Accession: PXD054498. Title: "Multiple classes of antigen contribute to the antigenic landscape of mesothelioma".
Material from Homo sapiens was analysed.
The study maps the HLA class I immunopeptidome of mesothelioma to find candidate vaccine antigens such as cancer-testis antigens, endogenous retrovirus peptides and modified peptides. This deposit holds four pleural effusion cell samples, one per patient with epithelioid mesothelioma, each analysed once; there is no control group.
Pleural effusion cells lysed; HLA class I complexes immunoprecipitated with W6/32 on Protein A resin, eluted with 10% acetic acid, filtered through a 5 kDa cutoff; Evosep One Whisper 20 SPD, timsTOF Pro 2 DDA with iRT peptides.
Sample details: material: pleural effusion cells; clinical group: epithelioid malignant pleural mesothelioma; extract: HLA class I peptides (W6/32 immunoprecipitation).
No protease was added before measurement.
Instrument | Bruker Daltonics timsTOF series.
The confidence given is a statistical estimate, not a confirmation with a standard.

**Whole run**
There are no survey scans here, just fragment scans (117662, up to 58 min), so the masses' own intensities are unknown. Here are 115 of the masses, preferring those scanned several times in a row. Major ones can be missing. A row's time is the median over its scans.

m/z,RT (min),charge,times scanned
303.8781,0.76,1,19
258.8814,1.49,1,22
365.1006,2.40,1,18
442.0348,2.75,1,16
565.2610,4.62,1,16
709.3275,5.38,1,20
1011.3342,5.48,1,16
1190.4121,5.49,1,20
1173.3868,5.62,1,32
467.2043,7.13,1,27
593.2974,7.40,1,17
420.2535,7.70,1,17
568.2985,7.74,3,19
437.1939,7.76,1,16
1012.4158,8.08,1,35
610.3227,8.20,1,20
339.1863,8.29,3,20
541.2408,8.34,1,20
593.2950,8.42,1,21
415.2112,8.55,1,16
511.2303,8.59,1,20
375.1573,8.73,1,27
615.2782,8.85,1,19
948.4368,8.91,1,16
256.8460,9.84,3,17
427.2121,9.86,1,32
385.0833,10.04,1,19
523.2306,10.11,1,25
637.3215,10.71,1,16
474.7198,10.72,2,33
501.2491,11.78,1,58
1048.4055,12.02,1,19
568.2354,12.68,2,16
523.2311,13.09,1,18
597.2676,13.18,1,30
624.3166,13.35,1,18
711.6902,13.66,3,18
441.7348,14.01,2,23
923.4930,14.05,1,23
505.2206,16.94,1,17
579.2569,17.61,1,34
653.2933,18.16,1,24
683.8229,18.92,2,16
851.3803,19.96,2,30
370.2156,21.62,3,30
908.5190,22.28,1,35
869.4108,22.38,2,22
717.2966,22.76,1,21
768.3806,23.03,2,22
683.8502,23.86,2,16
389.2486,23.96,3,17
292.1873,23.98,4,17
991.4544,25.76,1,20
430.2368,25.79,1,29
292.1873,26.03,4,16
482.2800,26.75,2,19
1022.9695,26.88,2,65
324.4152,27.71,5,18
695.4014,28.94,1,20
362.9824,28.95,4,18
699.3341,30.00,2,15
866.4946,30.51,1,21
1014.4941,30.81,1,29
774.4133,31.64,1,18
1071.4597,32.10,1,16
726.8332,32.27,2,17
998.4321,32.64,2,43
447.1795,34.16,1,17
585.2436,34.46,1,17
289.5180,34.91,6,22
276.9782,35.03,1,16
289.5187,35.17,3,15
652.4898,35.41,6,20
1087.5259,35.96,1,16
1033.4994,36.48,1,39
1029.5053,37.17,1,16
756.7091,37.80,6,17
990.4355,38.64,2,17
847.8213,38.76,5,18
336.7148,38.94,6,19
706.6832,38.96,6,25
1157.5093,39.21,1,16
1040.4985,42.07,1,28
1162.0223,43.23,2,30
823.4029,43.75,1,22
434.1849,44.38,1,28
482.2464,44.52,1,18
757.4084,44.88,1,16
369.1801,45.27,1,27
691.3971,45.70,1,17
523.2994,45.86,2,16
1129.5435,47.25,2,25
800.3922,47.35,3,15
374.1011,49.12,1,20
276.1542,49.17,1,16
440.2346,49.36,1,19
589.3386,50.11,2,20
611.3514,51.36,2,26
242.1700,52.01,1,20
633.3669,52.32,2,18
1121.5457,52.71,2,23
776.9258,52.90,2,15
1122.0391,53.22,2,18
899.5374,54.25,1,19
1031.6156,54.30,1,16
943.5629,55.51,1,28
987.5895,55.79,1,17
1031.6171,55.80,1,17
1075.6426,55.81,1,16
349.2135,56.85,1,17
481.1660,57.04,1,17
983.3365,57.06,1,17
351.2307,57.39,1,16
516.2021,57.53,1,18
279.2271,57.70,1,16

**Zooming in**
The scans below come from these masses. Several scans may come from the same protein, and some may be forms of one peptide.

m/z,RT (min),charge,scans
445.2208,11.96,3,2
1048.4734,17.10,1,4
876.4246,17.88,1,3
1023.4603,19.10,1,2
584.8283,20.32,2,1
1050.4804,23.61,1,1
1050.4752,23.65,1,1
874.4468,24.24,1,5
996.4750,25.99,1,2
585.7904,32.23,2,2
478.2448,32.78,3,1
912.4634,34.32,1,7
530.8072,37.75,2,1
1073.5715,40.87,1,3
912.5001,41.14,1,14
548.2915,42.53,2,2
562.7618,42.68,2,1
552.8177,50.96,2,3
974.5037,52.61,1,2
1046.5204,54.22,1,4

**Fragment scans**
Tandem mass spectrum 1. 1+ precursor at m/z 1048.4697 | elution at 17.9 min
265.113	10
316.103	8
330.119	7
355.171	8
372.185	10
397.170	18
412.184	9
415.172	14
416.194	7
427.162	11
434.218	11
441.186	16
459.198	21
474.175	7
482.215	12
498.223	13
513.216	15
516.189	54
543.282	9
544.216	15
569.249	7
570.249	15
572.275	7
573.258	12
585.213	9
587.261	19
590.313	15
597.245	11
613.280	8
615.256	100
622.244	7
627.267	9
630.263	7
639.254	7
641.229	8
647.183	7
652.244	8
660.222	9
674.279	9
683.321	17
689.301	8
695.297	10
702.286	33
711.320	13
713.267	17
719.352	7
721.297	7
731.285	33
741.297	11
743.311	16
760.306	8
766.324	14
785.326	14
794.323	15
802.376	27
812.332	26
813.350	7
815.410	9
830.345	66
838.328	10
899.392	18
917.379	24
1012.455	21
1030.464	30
Peptide: AEEEGVSGASL
Match confidence: 99%
Protein: Pericentriolar material 1 protein (PCM1, Q15154)
Annotation: 434.218 (y5); 590.313 (y7); 719.352 (y8); 516.189 (b5); 615.256 (b6); 702.286 (b7); 830.345 (b9); 917.379 (b10); 597.245 (b6-H2O); 741.297 (b8-H2O); 812.332 (b9-H2O); 587.261 (a6); 1030.464 (prec-H2O); 415.172 (EEGV internal)

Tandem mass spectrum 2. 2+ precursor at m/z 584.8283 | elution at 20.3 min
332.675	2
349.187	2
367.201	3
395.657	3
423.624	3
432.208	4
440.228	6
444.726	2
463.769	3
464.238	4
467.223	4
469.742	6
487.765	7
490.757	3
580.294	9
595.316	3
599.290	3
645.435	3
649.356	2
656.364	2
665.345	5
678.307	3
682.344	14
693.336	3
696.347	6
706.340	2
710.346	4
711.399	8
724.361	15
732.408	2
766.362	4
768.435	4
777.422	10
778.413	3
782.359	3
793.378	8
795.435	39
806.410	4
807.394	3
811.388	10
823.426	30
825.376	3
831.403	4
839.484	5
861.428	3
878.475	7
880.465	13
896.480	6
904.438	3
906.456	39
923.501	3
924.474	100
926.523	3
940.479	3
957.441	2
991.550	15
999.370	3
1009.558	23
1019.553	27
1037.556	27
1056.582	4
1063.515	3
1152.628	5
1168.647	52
Peptide: IESKHEVTIL
Match confidence: 98%
Protein: Ubiquitin-conjugating enzyme E2 H (UBE2H, P62256)
Annotation: 711.399 (y6); 926.523 (y8); 463.769 (y8++); 595.316 (b5); 724.361 (b6); 823.426 (b7); 924.474 (b8); 1037.556 (b9); 706.340 (b6-H2O); 906.456 (b8-H2O); 1019.553 (b9-H2O); 795.435 (a7); 896.480 (a8); 1009.558 (a9); 1168.647 (prec); 467.223 (HEVT internal)

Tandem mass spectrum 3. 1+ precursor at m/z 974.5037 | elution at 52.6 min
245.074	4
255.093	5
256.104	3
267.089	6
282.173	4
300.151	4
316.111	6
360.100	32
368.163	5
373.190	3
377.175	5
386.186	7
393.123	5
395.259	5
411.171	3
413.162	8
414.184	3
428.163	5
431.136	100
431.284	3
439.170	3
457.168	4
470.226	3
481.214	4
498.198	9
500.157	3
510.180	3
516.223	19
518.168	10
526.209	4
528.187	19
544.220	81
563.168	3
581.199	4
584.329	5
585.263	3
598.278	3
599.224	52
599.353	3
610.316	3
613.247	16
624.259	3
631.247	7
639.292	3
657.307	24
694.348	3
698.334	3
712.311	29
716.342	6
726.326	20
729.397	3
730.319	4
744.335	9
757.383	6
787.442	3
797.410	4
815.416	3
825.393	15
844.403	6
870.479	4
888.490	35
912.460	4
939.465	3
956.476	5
Peptide: DEDAIISVL
Match confidence: 99%
Protein: Annexin A4 (ANXA4, P09525)
Annotation: 431.284 (y4); 245.074 (b2); 360.100 (b3); 431.136 (b4); 544.220 (b5); 657.307 (b6); 744.335 (b7); 526.209 (b5-H2O); 639.292 (b6-H2O); 726.326 (b7-H2O); 825.393 (b8-H2O); 516.223 (a5); 716.342 (a7); 956.476 (prec-H2O); 300.151 (DAI internal); 316.111 (EDA internal)

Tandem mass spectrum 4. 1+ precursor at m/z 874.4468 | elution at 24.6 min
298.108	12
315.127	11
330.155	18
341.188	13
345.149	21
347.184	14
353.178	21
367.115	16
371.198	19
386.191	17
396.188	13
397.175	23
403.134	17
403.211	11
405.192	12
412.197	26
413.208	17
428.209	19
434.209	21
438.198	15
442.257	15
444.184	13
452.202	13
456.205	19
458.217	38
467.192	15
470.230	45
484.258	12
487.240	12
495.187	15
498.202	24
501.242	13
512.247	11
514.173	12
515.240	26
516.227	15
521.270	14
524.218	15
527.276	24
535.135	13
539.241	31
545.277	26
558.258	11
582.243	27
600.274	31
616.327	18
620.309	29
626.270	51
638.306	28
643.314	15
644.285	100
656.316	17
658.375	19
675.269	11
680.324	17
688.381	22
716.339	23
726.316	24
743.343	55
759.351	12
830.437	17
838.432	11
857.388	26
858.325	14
Peptide: SEIQGEVL
Match confidence: 85%
Runners-up: SELEGQVL 10%
More than one peptide fits the precursor and some of the fragments.
Protein: BAG family molecular chaperone regulator 5 (BAG5, Q9UL15)
Annotation for the first candidate: 545.277 (y5); 658.375 (y6); 330.155 (b3); 458.217 (b4); 515.240 (b5); 644.285 (b6); 743.343 (b7); 527.276 (y5-H2O); 498.202 (b5-NH3); 626.270 (b6-H2O); 726.316 (b7-NH3); 487.240 (a5); 857.388 (prec-NH3); 315.127 (QGE internal); 428.209 (EIQG internal)

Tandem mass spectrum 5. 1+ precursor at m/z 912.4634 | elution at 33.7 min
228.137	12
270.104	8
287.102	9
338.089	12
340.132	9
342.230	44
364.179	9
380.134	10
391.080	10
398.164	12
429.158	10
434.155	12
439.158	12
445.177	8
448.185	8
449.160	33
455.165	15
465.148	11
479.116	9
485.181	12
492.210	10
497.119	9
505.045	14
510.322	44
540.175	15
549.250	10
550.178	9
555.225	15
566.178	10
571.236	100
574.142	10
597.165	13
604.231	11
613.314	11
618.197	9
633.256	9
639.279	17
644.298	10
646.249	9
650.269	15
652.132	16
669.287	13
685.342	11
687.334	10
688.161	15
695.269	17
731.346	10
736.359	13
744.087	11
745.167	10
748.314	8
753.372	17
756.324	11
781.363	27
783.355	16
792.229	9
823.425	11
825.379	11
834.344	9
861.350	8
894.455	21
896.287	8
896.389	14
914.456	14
Peptide: SEADPAPLL
Match confidence: 90%
Protein: RING finger protein 215 (RNF215, Q9Y6U7)
Annotation: 342.230 (y3); 510.322 (y5); 571.236 (b6); 781.363 (b8); 650.269 (b7-H2O); 753.372 (a8); 894.455 (prec-H2O)

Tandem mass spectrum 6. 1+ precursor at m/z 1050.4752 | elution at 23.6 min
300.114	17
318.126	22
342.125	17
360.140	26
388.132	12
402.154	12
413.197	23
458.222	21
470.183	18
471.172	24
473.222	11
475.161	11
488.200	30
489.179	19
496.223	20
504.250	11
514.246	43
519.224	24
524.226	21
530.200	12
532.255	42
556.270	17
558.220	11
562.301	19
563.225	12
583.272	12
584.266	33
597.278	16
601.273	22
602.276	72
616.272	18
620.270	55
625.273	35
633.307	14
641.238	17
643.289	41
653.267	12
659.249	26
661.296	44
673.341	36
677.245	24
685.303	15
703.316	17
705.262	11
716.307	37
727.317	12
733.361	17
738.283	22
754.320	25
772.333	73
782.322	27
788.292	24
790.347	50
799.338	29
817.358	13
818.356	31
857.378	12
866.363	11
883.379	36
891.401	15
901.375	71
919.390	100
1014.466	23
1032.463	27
Peptide: SETITEEEL
Match confidence: 65%
Runners-up: STEITEEEL 30%
More than one peptide fits the precursor and some of the fragments.
Protein: Carbonyl reductase [NADPH] 1 (CBR1, P16152), if the peptide is right
Annotation for the first candidate: 519.224 (y4); 620.270 (y5); 318.126 (b3); 532.255 (b5); 661.296 (b6); 413.197 (b4-H2O); 514.246 (b5-H2O); 643.289 (b6-H2O); 772.333 (b7-H2O); 901.375 (b8-H2O); 633.307 (a6); 1032.463 (prec-H2O); 388.132 (EEE internal); 473.222 (ITEE internal); 489.179 (TEEE internal)
Likely interfering peptide: EETQIDTTL [z=1] - 360.140 (b3); 488.200 (b4); 562.301 (y5); 601.273 (b5); 716.307 (b6); 817.358 (b7)

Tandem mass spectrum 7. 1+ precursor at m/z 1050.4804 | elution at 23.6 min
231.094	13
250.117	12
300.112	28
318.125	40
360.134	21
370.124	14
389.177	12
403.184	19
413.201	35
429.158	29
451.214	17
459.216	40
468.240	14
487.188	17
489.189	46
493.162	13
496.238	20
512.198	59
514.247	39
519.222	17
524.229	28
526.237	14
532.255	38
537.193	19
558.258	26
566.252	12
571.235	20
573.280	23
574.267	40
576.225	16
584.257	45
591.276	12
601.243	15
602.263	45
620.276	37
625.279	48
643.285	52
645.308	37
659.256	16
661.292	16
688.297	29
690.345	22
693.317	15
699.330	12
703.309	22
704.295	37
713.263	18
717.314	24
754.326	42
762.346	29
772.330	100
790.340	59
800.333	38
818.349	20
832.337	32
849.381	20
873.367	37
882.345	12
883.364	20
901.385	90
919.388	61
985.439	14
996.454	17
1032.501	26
Peptide: SETITEEEL
Match confidence: 70%
Runners-up: STEITEEEL 25%
More than one peptide fits the precursor and some of the fragments.
Protein: Carbonyl reductase [NADPH] 1 (CBR1, P16152), if the peptide is right
Annotation for the first candidate: 519.222 (y4); 620.276 (y5); 318.125 (b3); 532.255 (b5); 661.292 (b6); 790.340 (b7); 919.388 (b8); 602.263 (y5-H2O); 413.201 (b4-H2O); 514.247 (b5-H2O); 643.285 (b6-H2O); 772.330 (b7-H2O); 901.385 (b8-H2O); 762.346 (a7); 360.134 (TEE internal)

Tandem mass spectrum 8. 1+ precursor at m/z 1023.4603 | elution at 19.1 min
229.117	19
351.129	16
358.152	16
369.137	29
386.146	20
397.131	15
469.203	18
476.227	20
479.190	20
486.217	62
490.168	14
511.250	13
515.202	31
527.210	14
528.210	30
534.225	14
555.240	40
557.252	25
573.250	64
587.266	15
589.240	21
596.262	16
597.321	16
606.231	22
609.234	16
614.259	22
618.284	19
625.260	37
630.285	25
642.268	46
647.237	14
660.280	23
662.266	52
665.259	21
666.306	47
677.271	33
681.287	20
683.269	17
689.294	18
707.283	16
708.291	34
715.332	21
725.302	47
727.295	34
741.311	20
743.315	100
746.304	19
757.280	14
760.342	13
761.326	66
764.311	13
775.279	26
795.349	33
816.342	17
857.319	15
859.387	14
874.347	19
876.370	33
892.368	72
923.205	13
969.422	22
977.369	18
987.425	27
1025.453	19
Peptide: VEEQSSTML
Match confidence: 99%
Protein: Pyridine nucleotide-disulfide oxidoreductase domain-containing protein 1 (PYROXD1, Q8WU10)
Annotation: 666.306 (y6); 795.349 (y7); 229.117 (b2); 486.217 (b4); 573.250 (b5); 660.280 (b6); 761.326 (b7); 892.368 (b8); 555.240 (b5-H2O); 642.268 (b6-H2O); 743.315 (b7-H2O)

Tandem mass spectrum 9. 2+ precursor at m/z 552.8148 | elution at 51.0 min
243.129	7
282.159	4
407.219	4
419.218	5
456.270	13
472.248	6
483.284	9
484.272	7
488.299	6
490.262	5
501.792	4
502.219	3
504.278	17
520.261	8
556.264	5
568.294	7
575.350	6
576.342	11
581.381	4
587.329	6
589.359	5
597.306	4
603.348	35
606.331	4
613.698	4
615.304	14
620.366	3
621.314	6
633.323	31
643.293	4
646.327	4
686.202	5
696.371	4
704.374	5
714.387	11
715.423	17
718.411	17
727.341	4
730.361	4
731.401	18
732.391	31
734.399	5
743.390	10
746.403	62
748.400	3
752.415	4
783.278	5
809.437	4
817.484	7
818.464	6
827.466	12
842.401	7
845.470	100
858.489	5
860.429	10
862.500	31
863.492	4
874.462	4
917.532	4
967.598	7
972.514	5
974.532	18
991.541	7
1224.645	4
Peptide: LEFKDLVQL
Match confidence: 99%
Protein: Small subunit processome component 20 homolog (UTP20, O75691)
Annotation: 587.329 (y5); 715.423 (y6); 862.500 (y7); 991.541 (y8); 243.129 (b2); 633.323 (b5); 746.403 (b6); 845.470 (b7); 974.532 (y8-NH3); 615.304 (b5-H2O); 827.466 (b7-H2O); 718.411 (a6); 817.484 (a7); 504.278 (FKDL internal); 863.492 (y7 13C)

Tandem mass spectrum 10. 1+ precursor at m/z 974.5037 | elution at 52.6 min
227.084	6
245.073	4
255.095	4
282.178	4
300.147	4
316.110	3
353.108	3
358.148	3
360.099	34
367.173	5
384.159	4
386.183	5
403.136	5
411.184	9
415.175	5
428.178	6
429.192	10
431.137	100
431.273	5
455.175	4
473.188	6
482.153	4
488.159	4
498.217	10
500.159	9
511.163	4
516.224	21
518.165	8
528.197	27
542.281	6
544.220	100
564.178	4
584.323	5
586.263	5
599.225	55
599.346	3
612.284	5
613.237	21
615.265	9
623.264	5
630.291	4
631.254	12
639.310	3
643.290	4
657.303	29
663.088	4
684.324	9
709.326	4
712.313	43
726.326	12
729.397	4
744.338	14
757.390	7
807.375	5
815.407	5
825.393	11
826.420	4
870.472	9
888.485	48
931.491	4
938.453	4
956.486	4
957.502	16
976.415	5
The same precursor as scan 3 and at about the same time. Recurring here: scan 3's b2, b3, b4, b5, b6, b7 and y4.
Peptide: DEDAIISVL
Match confidence: 99%
Protein: Annexin A4 (ANXA4, P09525)
Annotation: 431.273 (y4); 245.073 (b2); 360.099 (b3); 431.137 (b4); 544.220 (b5); 657.303 (b6); 744.338 (b7); 726.326 (b7-H2O); 825.393 (b8-H2O); 403.136 (a4); 516.224 (a5); 956.486 (prec-H2O); 316.110 (EDA internal); 429.192 (EDAI internal)

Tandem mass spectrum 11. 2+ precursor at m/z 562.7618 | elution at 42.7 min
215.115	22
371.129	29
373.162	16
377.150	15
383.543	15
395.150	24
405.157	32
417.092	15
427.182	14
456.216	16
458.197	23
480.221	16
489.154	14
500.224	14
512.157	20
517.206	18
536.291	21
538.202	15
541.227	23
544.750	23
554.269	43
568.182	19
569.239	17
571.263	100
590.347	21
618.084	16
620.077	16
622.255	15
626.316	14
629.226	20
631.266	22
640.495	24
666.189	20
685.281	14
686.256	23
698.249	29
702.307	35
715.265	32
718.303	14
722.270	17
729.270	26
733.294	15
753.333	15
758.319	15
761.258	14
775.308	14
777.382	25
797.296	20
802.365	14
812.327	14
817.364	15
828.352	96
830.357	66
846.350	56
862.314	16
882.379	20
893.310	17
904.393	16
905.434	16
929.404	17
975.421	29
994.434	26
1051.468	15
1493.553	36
Peptide: IEEQAMGSFL
Match confidence: 99%
Protein: Cytosol aminopeptidase (LAP3, P28838)
Annotation: 554.269 (y5); 753.333 (y7); 882.379 (y8); 500.224 (b4); 571.263 (b5); 702.307 (b6); 846.350 (b8); 994.434 (y9-NH3); 685.281 (b6-NH3); 828.352 (b8-H2O); 975.421 (b9-H2O)

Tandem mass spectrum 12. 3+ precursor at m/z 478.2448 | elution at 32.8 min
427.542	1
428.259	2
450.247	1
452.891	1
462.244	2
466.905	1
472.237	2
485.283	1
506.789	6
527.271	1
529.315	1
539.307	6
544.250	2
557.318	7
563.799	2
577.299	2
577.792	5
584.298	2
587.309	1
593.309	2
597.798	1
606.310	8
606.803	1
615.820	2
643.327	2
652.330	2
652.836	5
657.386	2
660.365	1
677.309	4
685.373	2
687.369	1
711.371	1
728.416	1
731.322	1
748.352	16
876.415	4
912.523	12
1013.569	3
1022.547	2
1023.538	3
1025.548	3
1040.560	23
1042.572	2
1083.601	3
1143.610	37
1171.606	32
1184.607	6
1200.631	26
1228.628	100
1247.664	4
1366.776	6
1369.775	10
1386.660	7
Peptide: RLWTQARQMGW
Match confidence: 99%
Protein: Pyridine nucleotide-disulfide oxidoreductase domain-containing protein 1 (PYROXD1, Q8WU10)
Annotation: 677.309 (y5); 748.352 (y6); 876.415 (y7); 557.318 (b4); 685.373 (b5); 912.523 (b7); 1040.560 (b8); 1171.606 (b9); 1228.628 (b10); 731.322 (y6-NH3); 539.307 (b4-H2O); 1022.547 (b8-H2O); 1023.538 (b8-NH3); 577.299 (b9-H2O++); 577.792 (b9-NH3++); 606.310 (b10-NH3++); 529.315 (a4); 657.386 (a5); 1143.610 (a9); 1200.631 (a10); 472.237 (prec-H2O+++); 606.803 (b10-NH3++ 13C)

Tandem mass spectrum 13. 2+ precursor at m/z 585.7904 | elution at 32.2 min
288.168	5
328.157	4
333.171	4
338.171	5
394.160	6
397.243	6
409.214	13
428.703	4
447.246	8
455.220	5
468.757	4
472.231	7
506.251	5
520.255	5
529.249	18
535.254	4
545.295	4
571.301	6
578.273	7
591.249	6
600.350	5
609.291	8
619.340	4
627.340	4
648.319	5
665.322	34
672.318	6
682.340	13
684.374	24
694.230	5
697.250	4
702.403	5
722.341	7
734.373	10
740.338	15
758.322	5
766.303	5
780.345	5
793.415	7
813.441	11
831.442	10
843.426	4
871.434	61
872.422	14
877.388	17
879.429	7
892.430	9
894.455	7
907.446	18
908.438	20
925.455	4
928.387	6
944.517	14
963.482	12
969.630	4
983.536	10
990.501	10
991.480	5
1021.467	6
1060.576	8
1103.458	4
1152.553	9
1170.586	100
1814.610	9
Peptide: GEIHDLKDML
Match confidence: 99%
Protein: ELKS/Rab6-interacting/CAST family member 1 (ERC1, Q8IUD2)
Annotation: 506.251 (y4); 619.340 (y5); 734.373 (y6); 871.434 (y7); 665.322 (b6); 333.171 (b6++); 793.415 (b7); 908.438 (b8); 520.255 (b9++); 1021.467 (b9-H2O); 1170.586 (prec); 472.231 (DLKD internal)

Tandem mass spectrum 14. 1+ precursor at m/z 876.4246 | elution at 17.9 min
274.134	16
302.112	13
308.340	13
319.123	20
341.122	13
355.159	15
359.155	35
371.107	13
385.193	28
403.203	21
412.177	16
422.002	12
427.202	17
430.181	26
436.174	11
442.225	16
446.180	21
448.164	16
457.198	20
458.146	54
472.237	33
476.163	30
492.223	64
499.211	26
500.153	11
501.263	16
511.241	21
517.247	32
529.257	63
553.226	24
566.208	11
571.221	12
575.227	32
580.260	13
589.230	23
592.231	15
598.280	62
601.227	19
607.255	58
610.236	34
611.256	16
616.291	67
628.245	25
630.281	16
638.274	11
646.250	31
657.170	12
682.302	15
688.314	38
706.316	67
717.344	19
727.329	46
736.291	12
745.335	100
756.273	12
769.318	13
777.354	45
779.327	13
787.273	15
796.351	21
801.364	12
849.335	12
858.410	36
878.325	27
Peptide: VAVDSGSEL
Match confidence: 99%
Protein: T-box transcription factor TBX3 (TBX3, O15119)
Annotation: 492.223 (y5); 607.255 (y6); 706.316 (y7); 777.354 (y8); 385.193 (b4); 472.237 (b5); 529.257 (b6); 616.291 (b7); 745.335 (b8); 589.230 (y6-H2O); 688.314 (y7-H2O); 511.241 (b6-H2O); 598.280 (b7-H2O); 727.329 (b8-H2O); 501.263 (a6); 717.344 (a8); 858.410 (prec-H2O); 359.155 (VDSG internal)

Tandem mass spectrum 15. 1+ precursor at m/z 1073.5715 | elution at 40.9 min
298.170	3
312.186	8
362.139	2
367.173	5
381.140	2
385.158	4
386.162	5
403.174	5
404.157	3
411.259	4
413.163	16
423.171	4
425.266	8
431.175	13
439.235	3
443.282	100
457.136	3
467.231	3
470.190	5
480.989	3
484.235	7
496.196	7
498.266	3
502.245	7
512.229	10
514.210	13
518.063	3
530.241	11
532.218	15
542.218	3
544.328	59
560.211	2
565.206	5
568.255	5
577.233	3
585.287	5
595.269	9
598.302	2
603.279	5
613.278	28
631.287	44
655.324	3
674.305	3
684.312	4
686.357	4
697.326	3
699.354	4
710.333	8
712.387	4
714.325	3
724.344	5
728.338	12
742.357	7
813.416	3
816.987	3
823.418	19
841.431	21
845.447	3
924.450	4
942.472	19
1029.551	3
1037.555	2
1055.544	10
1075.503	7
Peptide: VEDSVTPITL
Match confidence: 99%
Protein: Integrin alpha-X (ITGAX, P20702)
Annotation: 443.282 (y4); 544.328 (y5); 845.447 (y8); 431.175 (b4); 530.241 (b5); 631.287 (b6); 728.338 (b7); 942.472 (b9); 425.266 (y4-H2O); 512.229 (b5-H2O); 613.278 (b6-H2O); 710.333 (b7-H2O); 823.418 (b8-H2O); 924.450 (b9-H2O); 403.174 (a4); 502.245 (a5); 1055.544 (prec-H2O); 298.170 (VTP internal); 312.186 (TPI internal); 411.259 (VTPI internal)

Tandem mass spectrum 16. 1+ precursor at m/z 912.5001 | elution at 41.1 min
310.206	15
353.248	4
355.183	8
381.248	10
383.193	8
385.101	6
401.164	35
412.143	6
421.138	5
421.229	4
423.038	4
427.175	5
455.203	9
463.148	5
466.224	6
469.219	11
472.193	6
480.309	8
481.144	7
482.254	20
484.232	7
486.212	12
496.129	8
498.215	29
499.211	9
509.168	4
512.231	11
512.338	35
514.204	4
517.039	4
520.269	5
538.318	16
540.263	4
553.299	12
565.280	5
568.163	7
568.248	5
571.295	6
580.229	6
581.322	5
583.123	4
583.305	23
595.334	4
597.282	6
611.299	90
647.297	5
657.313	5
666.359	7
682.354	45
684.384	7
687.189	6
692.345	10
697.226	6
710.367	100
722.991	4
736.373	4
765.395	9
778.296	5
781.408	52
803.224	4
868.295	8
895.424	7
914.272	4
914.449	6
Peptide: VEGDPIVAL
Match confidence: 99%
Protein: Mediator of RNA polymerase II transcription subunit 16 (MED16, Q9Y2X0)
Annotation: 512.338 (y5); 684.384 (y7); 401.164 (b4); 498.215 (b5); 611.299 (b6); 710.367 (b7); 781.408 (b8); 583.305 (a6); 310.206 (PIV internal); 381.248 (PIVA internal); 383.193 (GDPI internal); 499.211 (b5 13C)

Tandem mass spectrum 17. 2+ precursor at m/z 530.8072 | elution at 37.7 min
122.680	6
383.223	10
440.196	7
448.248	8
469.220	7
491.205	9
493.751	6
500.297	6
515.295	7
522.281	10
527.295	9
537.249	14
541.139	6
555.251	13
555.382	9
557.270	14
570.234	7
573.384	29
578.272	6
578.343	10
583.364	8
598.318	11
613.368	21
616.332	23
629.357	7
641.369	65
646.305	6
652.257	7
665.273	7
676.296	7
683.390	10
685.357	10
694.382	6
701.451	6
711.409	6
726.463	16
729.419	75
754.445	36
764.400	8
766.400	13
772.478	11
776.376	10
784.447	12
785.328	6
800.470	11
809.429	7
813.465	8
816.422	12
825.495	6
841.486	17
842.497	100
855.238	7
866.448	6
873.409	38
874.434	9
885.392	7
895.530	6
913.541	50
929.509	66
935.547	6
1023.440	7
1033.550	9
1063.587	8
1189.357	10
Peptide: FAILRQAEL
Match confidence: 99%
Protein: Small subunit processome component 20 homolog (UTP20, O75691)
Annotation: 616.332 (y5); 842.497 (y7); 913.541 (y8); 729.419 (b6); 800.470 (b7); 929.509 (b8); 598.318 (y5-H2O); 895.530 (y8-H2O); 583.364 (b5-H2O); 711.409 (b6-H2O); 772.478 (a7); 522.281 (prec-NH3++)

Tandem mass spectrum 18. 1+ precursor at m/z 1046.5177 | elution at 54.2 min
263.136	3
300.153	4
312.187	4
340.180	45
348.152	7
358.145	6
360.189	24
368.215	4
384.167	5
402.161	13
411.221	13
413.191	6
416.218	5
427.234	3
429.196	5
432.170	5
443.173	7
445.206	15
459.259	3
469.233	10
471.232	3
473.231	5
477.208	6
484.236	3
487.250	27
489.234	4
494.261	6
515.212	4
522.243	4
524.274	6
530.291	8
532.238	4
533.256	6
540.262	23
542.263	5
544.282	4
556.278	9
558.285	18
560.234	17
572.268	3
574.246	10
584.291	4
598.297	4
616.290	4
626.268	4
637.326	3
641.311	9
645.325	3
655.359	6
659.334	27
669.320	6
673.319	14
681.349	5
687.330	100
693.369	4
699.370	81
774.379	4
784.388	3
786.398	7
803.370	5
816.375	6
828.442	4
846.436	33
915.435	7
Peptide: AEFPLEPML
Match confidence: 99%
Protein: ATP-dependent RNA helicase DHX8 (DHX8, Q14562)
Annotation: 263.136 (y2); 360.189 (y3); 489.234 (y4); 699.370 (y6); 846.436 (y7); 348.152 (b3); 445.206 (b4); 558.285 (b5); 687.330 (b6); 784.388 (b7); 915.435 (b8); 471.232 (y4-H2O); 681.349 (y6-H2O); 669.320 (b6-H2O); 530.291 (a5); 659.334 (a6); 340.180 (PLE internal); 358.145 (EPM internal); 487.250 (EFPL internal)

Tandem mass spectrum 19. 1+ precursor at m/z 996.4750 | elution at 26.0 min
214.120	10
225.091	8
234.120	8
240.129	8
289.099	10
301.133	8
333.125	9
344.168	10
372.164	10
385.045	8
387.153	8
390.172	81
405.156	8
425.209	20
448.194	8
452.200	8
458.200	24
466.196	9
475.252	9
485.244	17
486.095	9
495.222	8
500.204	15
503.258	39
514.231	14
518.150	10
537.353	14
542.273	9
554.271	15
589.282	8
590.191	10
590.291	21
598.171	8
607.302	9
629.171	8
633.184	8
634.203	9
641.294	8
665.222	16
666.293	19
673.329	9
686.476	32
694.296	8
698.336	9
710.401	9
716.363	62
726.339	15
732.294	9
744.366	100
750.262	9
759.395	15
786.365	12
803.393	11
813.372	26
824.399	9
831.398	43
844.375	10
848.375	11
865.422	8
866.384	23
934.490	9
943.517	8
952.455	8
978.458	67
Peptide: ATFSSIHSF
Match confidence: 99%
Protein: Perilipin-3 (PLIN3, O60664)
Annotation: 390.172 (y3); 503.258 (y4); 590.291 (y5); 824.399 (y7); 607.302 (b6); 744.366 (b7); 831.398 (b8); 372.164 (y3-H2O); 485.244 (y4-H2O); 813.372 (b8-H2O); 716.363 (a7); 803.393 (a8); 978.458 (prec-H2O); 425.209 (SSIH internal)

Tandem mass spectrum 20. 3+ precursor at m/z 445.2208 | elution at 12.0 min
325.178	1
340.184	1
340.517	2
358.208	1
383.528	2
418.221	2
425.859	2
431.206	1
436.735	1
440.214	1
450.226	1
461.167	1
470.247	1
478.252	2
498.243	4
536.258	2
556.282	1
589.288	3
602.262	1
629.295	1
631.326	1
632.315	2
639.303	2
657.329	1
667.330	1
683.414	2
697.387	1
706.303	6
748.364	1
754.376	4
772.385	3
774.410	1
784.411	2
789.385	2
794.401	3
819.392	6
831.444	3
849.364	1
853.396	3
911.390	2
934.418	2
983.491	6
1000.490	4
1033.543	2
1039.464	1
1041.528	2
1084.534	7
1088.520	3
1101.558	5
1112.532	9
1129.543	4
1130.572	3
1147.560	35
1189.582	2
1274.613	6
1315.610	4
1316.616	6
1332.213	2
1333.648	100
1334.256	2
Peptide: RSRDISREEW
Match confidence: 99%
Protein: Cip1-interacting zinc finger protein (CIZ1, Q9ULV3)
Annotation: 706.303 (y5); 819.392 (y6); 934.418 (y7); 589.288 (y9++); 358.208 (b6++); 1000.490 (b8); 1129.543 (b9); 602.262 (y4-NH3); 498.243 (b4-NH3); 697.387 (b6-H2O); 983.491 (b8-NH3); 1112.532 (b9-NH3); 556.282 (b9-H2O++); 1101.558 (a9); 667.330 (prec++); 1333.648 (prec)

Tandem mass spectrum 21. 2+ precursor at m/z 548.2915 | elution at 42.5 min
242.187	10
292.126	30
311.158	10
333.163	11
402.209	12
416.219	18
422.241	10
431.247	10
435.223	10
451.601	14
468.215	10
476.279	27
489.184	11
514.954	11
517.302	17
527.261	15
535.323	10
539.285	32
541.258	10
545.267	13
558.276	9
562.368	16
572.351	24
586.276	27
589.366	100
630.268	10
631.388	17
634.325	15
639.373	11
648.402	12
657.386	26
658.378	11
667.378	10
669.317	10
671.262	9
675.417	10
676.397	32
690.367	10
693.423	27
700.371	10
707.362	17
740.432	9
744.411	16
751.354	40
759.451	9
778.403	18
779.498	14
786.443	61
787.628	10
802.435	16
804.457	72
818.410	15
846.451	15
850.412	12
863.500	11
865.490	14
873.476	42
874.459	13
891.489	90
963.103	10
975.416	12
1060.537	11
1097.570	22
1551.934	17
Peptide: KLFSLSQSW
Match confidence: 99%
Protein: NACHT, LRR and PYD domains-containing protein 1 (NLRP1, Q9C000)
Annotation: 292.126 (y2); 242.187 (b2); 476.279 (b4); 589.366 (b5); 676.397 (b6); 804.457 (b7); 891.489 (b8); 572.351 (b5-NH3); 658.378 (b6-H2O); 786.443 (b7-H2O); 873.476 (b8-H2O); 874.459 (b8-NH3); 648.402 (a6); 863.500 (a8); 539.285 (prec-H2O++); 435.223 (FSLS internal)

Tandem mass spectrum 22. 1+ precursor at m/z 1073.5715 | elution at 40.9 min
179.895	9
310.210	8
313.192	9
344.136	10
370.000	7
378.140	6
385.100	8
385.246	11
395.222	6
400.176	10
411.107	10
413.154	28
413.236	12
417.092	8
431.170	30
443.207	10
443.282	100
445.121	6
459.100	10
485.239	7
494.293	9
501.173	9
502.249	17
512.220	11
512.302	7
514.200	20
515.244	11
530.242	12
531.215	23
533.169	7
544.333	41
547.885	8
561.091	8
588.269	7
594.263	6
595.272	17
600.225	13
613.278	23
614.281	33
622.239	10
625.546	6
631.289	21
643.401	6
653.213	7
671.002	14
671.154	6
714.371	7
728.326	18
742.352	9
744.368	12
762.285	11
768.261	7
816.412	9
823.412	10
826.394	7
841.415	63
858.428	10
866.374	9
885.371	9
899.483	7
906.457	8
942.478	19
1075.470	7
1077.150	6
Same precursor as scan 15 and at about the same time. The peaks in common include that scan's b4, b5, b6, b7, b9, y4 and y5.
Peptide: VEDSVTPITL
Match confidence: 99%
Protein: Integrin alpha-X (ITGAX, P20702)
Annotation: 443.282 (y4); 544.333 (y5); 643.401 (y6); 344.136 (b3); 431.170 (b4); 530.242 (b5); 631.289 (b6); 728.326 (b7); 841.415 (b8); 942.478 (b9); 512.220 (b5-H2O); 613.278 (b6-H2O); 823.412 (b8-H2O); 502.249 (a5); 413.236 (TPIT internal)

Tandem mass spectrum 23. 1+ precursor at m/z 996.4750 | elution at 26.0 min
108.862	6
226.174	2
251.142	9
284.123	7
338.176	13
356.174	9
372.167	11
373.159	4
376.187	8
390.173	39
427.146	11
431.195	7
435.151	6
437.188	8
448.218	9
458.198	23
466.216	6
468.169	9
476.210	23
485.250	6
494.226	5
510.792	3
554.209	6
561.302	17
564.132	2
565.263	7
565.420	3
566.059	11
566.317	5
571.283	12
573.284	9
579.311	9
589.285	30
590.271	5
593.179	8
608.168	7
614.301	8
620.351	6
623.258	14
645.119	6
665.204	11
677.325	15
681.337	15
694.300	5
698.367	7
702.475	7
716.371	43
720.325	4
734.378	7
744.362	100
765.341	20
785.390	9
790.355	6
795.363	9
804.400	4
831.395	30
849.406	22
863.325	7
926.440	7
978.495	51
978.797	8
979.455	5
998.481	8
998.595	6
The same precursor as scan 19 and at about the same time. The peaks in common include scan 19's b7, b8 and y3.
Peptide: ATFSSIHSF
Match confidence: 99%
Protein: Perilipin-3 (PLIN3, O60664)
Annotation: 390.173 (y3); 590.271 (y5); 677.325 (y6); 494.226 (b5); 744.362 (b7); 831.395 (b8); 372.167 (y3-H2O); 485.250 (y4-H2O); 476.210 (b5-H2O); 589.285 (b6-H2O); 716.371 (a7); 979.455 (prec-NH3); 338.176 (SIH internal)

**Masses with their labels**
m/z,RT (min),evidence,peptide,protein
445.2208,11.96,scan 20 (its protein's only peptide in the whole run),RSRDISREEW,CIZ1 (rests on one peptide)
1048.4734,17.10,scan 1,AEEEGVSGASL,PCM1
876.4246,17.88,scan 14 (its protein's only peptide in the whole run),VAVDSGSEL,TBX3 (rests on one peptide)
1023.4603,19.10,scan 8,VEEQSSTML,PYROXD1
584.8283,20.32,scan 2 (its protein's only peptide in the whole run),IESKHEVTIL,UBE2H (rests on one peptide)
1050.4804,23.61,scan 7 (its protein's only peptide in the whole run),SETITEEEL (uncertain),"CBR1, if the peptide is right (rests on one peptide)"
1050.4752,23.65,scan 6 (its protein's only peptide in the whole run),SETITEEEL (uncertain),"CBR1, if the peptide is right (rests on one peptide)"
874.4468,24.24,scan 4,SEIQGEVL,BAG5
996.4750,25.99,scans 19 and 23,ATFSSIHSF,PLIN3
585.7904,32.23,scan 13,GEIHDLKDML,ERC1
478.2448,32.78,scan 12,RLWTQARQMGW,PYROXD1
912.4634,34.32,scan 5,SEADPAPLL,RNF215
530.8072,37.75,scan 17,FAILRQAEL,UTP20
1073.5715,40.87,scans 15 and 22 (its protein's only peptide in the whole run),VEDSVTPITL,ITGAX (rests on one peptide)
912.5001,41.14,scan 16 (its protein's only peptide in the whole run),VEGDPIVAL,MED16 (rests on one peptide)
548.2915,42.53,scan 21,KLFSLSQSW,NLRP1
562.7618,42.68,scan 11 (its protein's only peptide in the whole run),IEEQAMGSFL,LAP3 (rests on one peptide)
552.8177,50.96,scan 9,LEFKDLVQL,UTP20
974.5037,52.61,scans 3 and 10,DEDAIISVL,ANXA4
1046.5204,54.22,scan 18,AEFPLEPML,DHX8

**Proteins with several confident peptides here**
- Scans 8 and 12: 2 peptides of Pyridine nucleotide-disulfide oxidoreductase domain-containing protein 1 (PYROXD1, Q8WU10). These scans cover residues 65-73 and 374-384 of its 500 residues.
- Scans 9 and 17: 2 peptides of Small subunit processome component 20 homolog (UTP20, O75691). These scans cover residues 676-684 and 1556-1564 of its 2785 residues.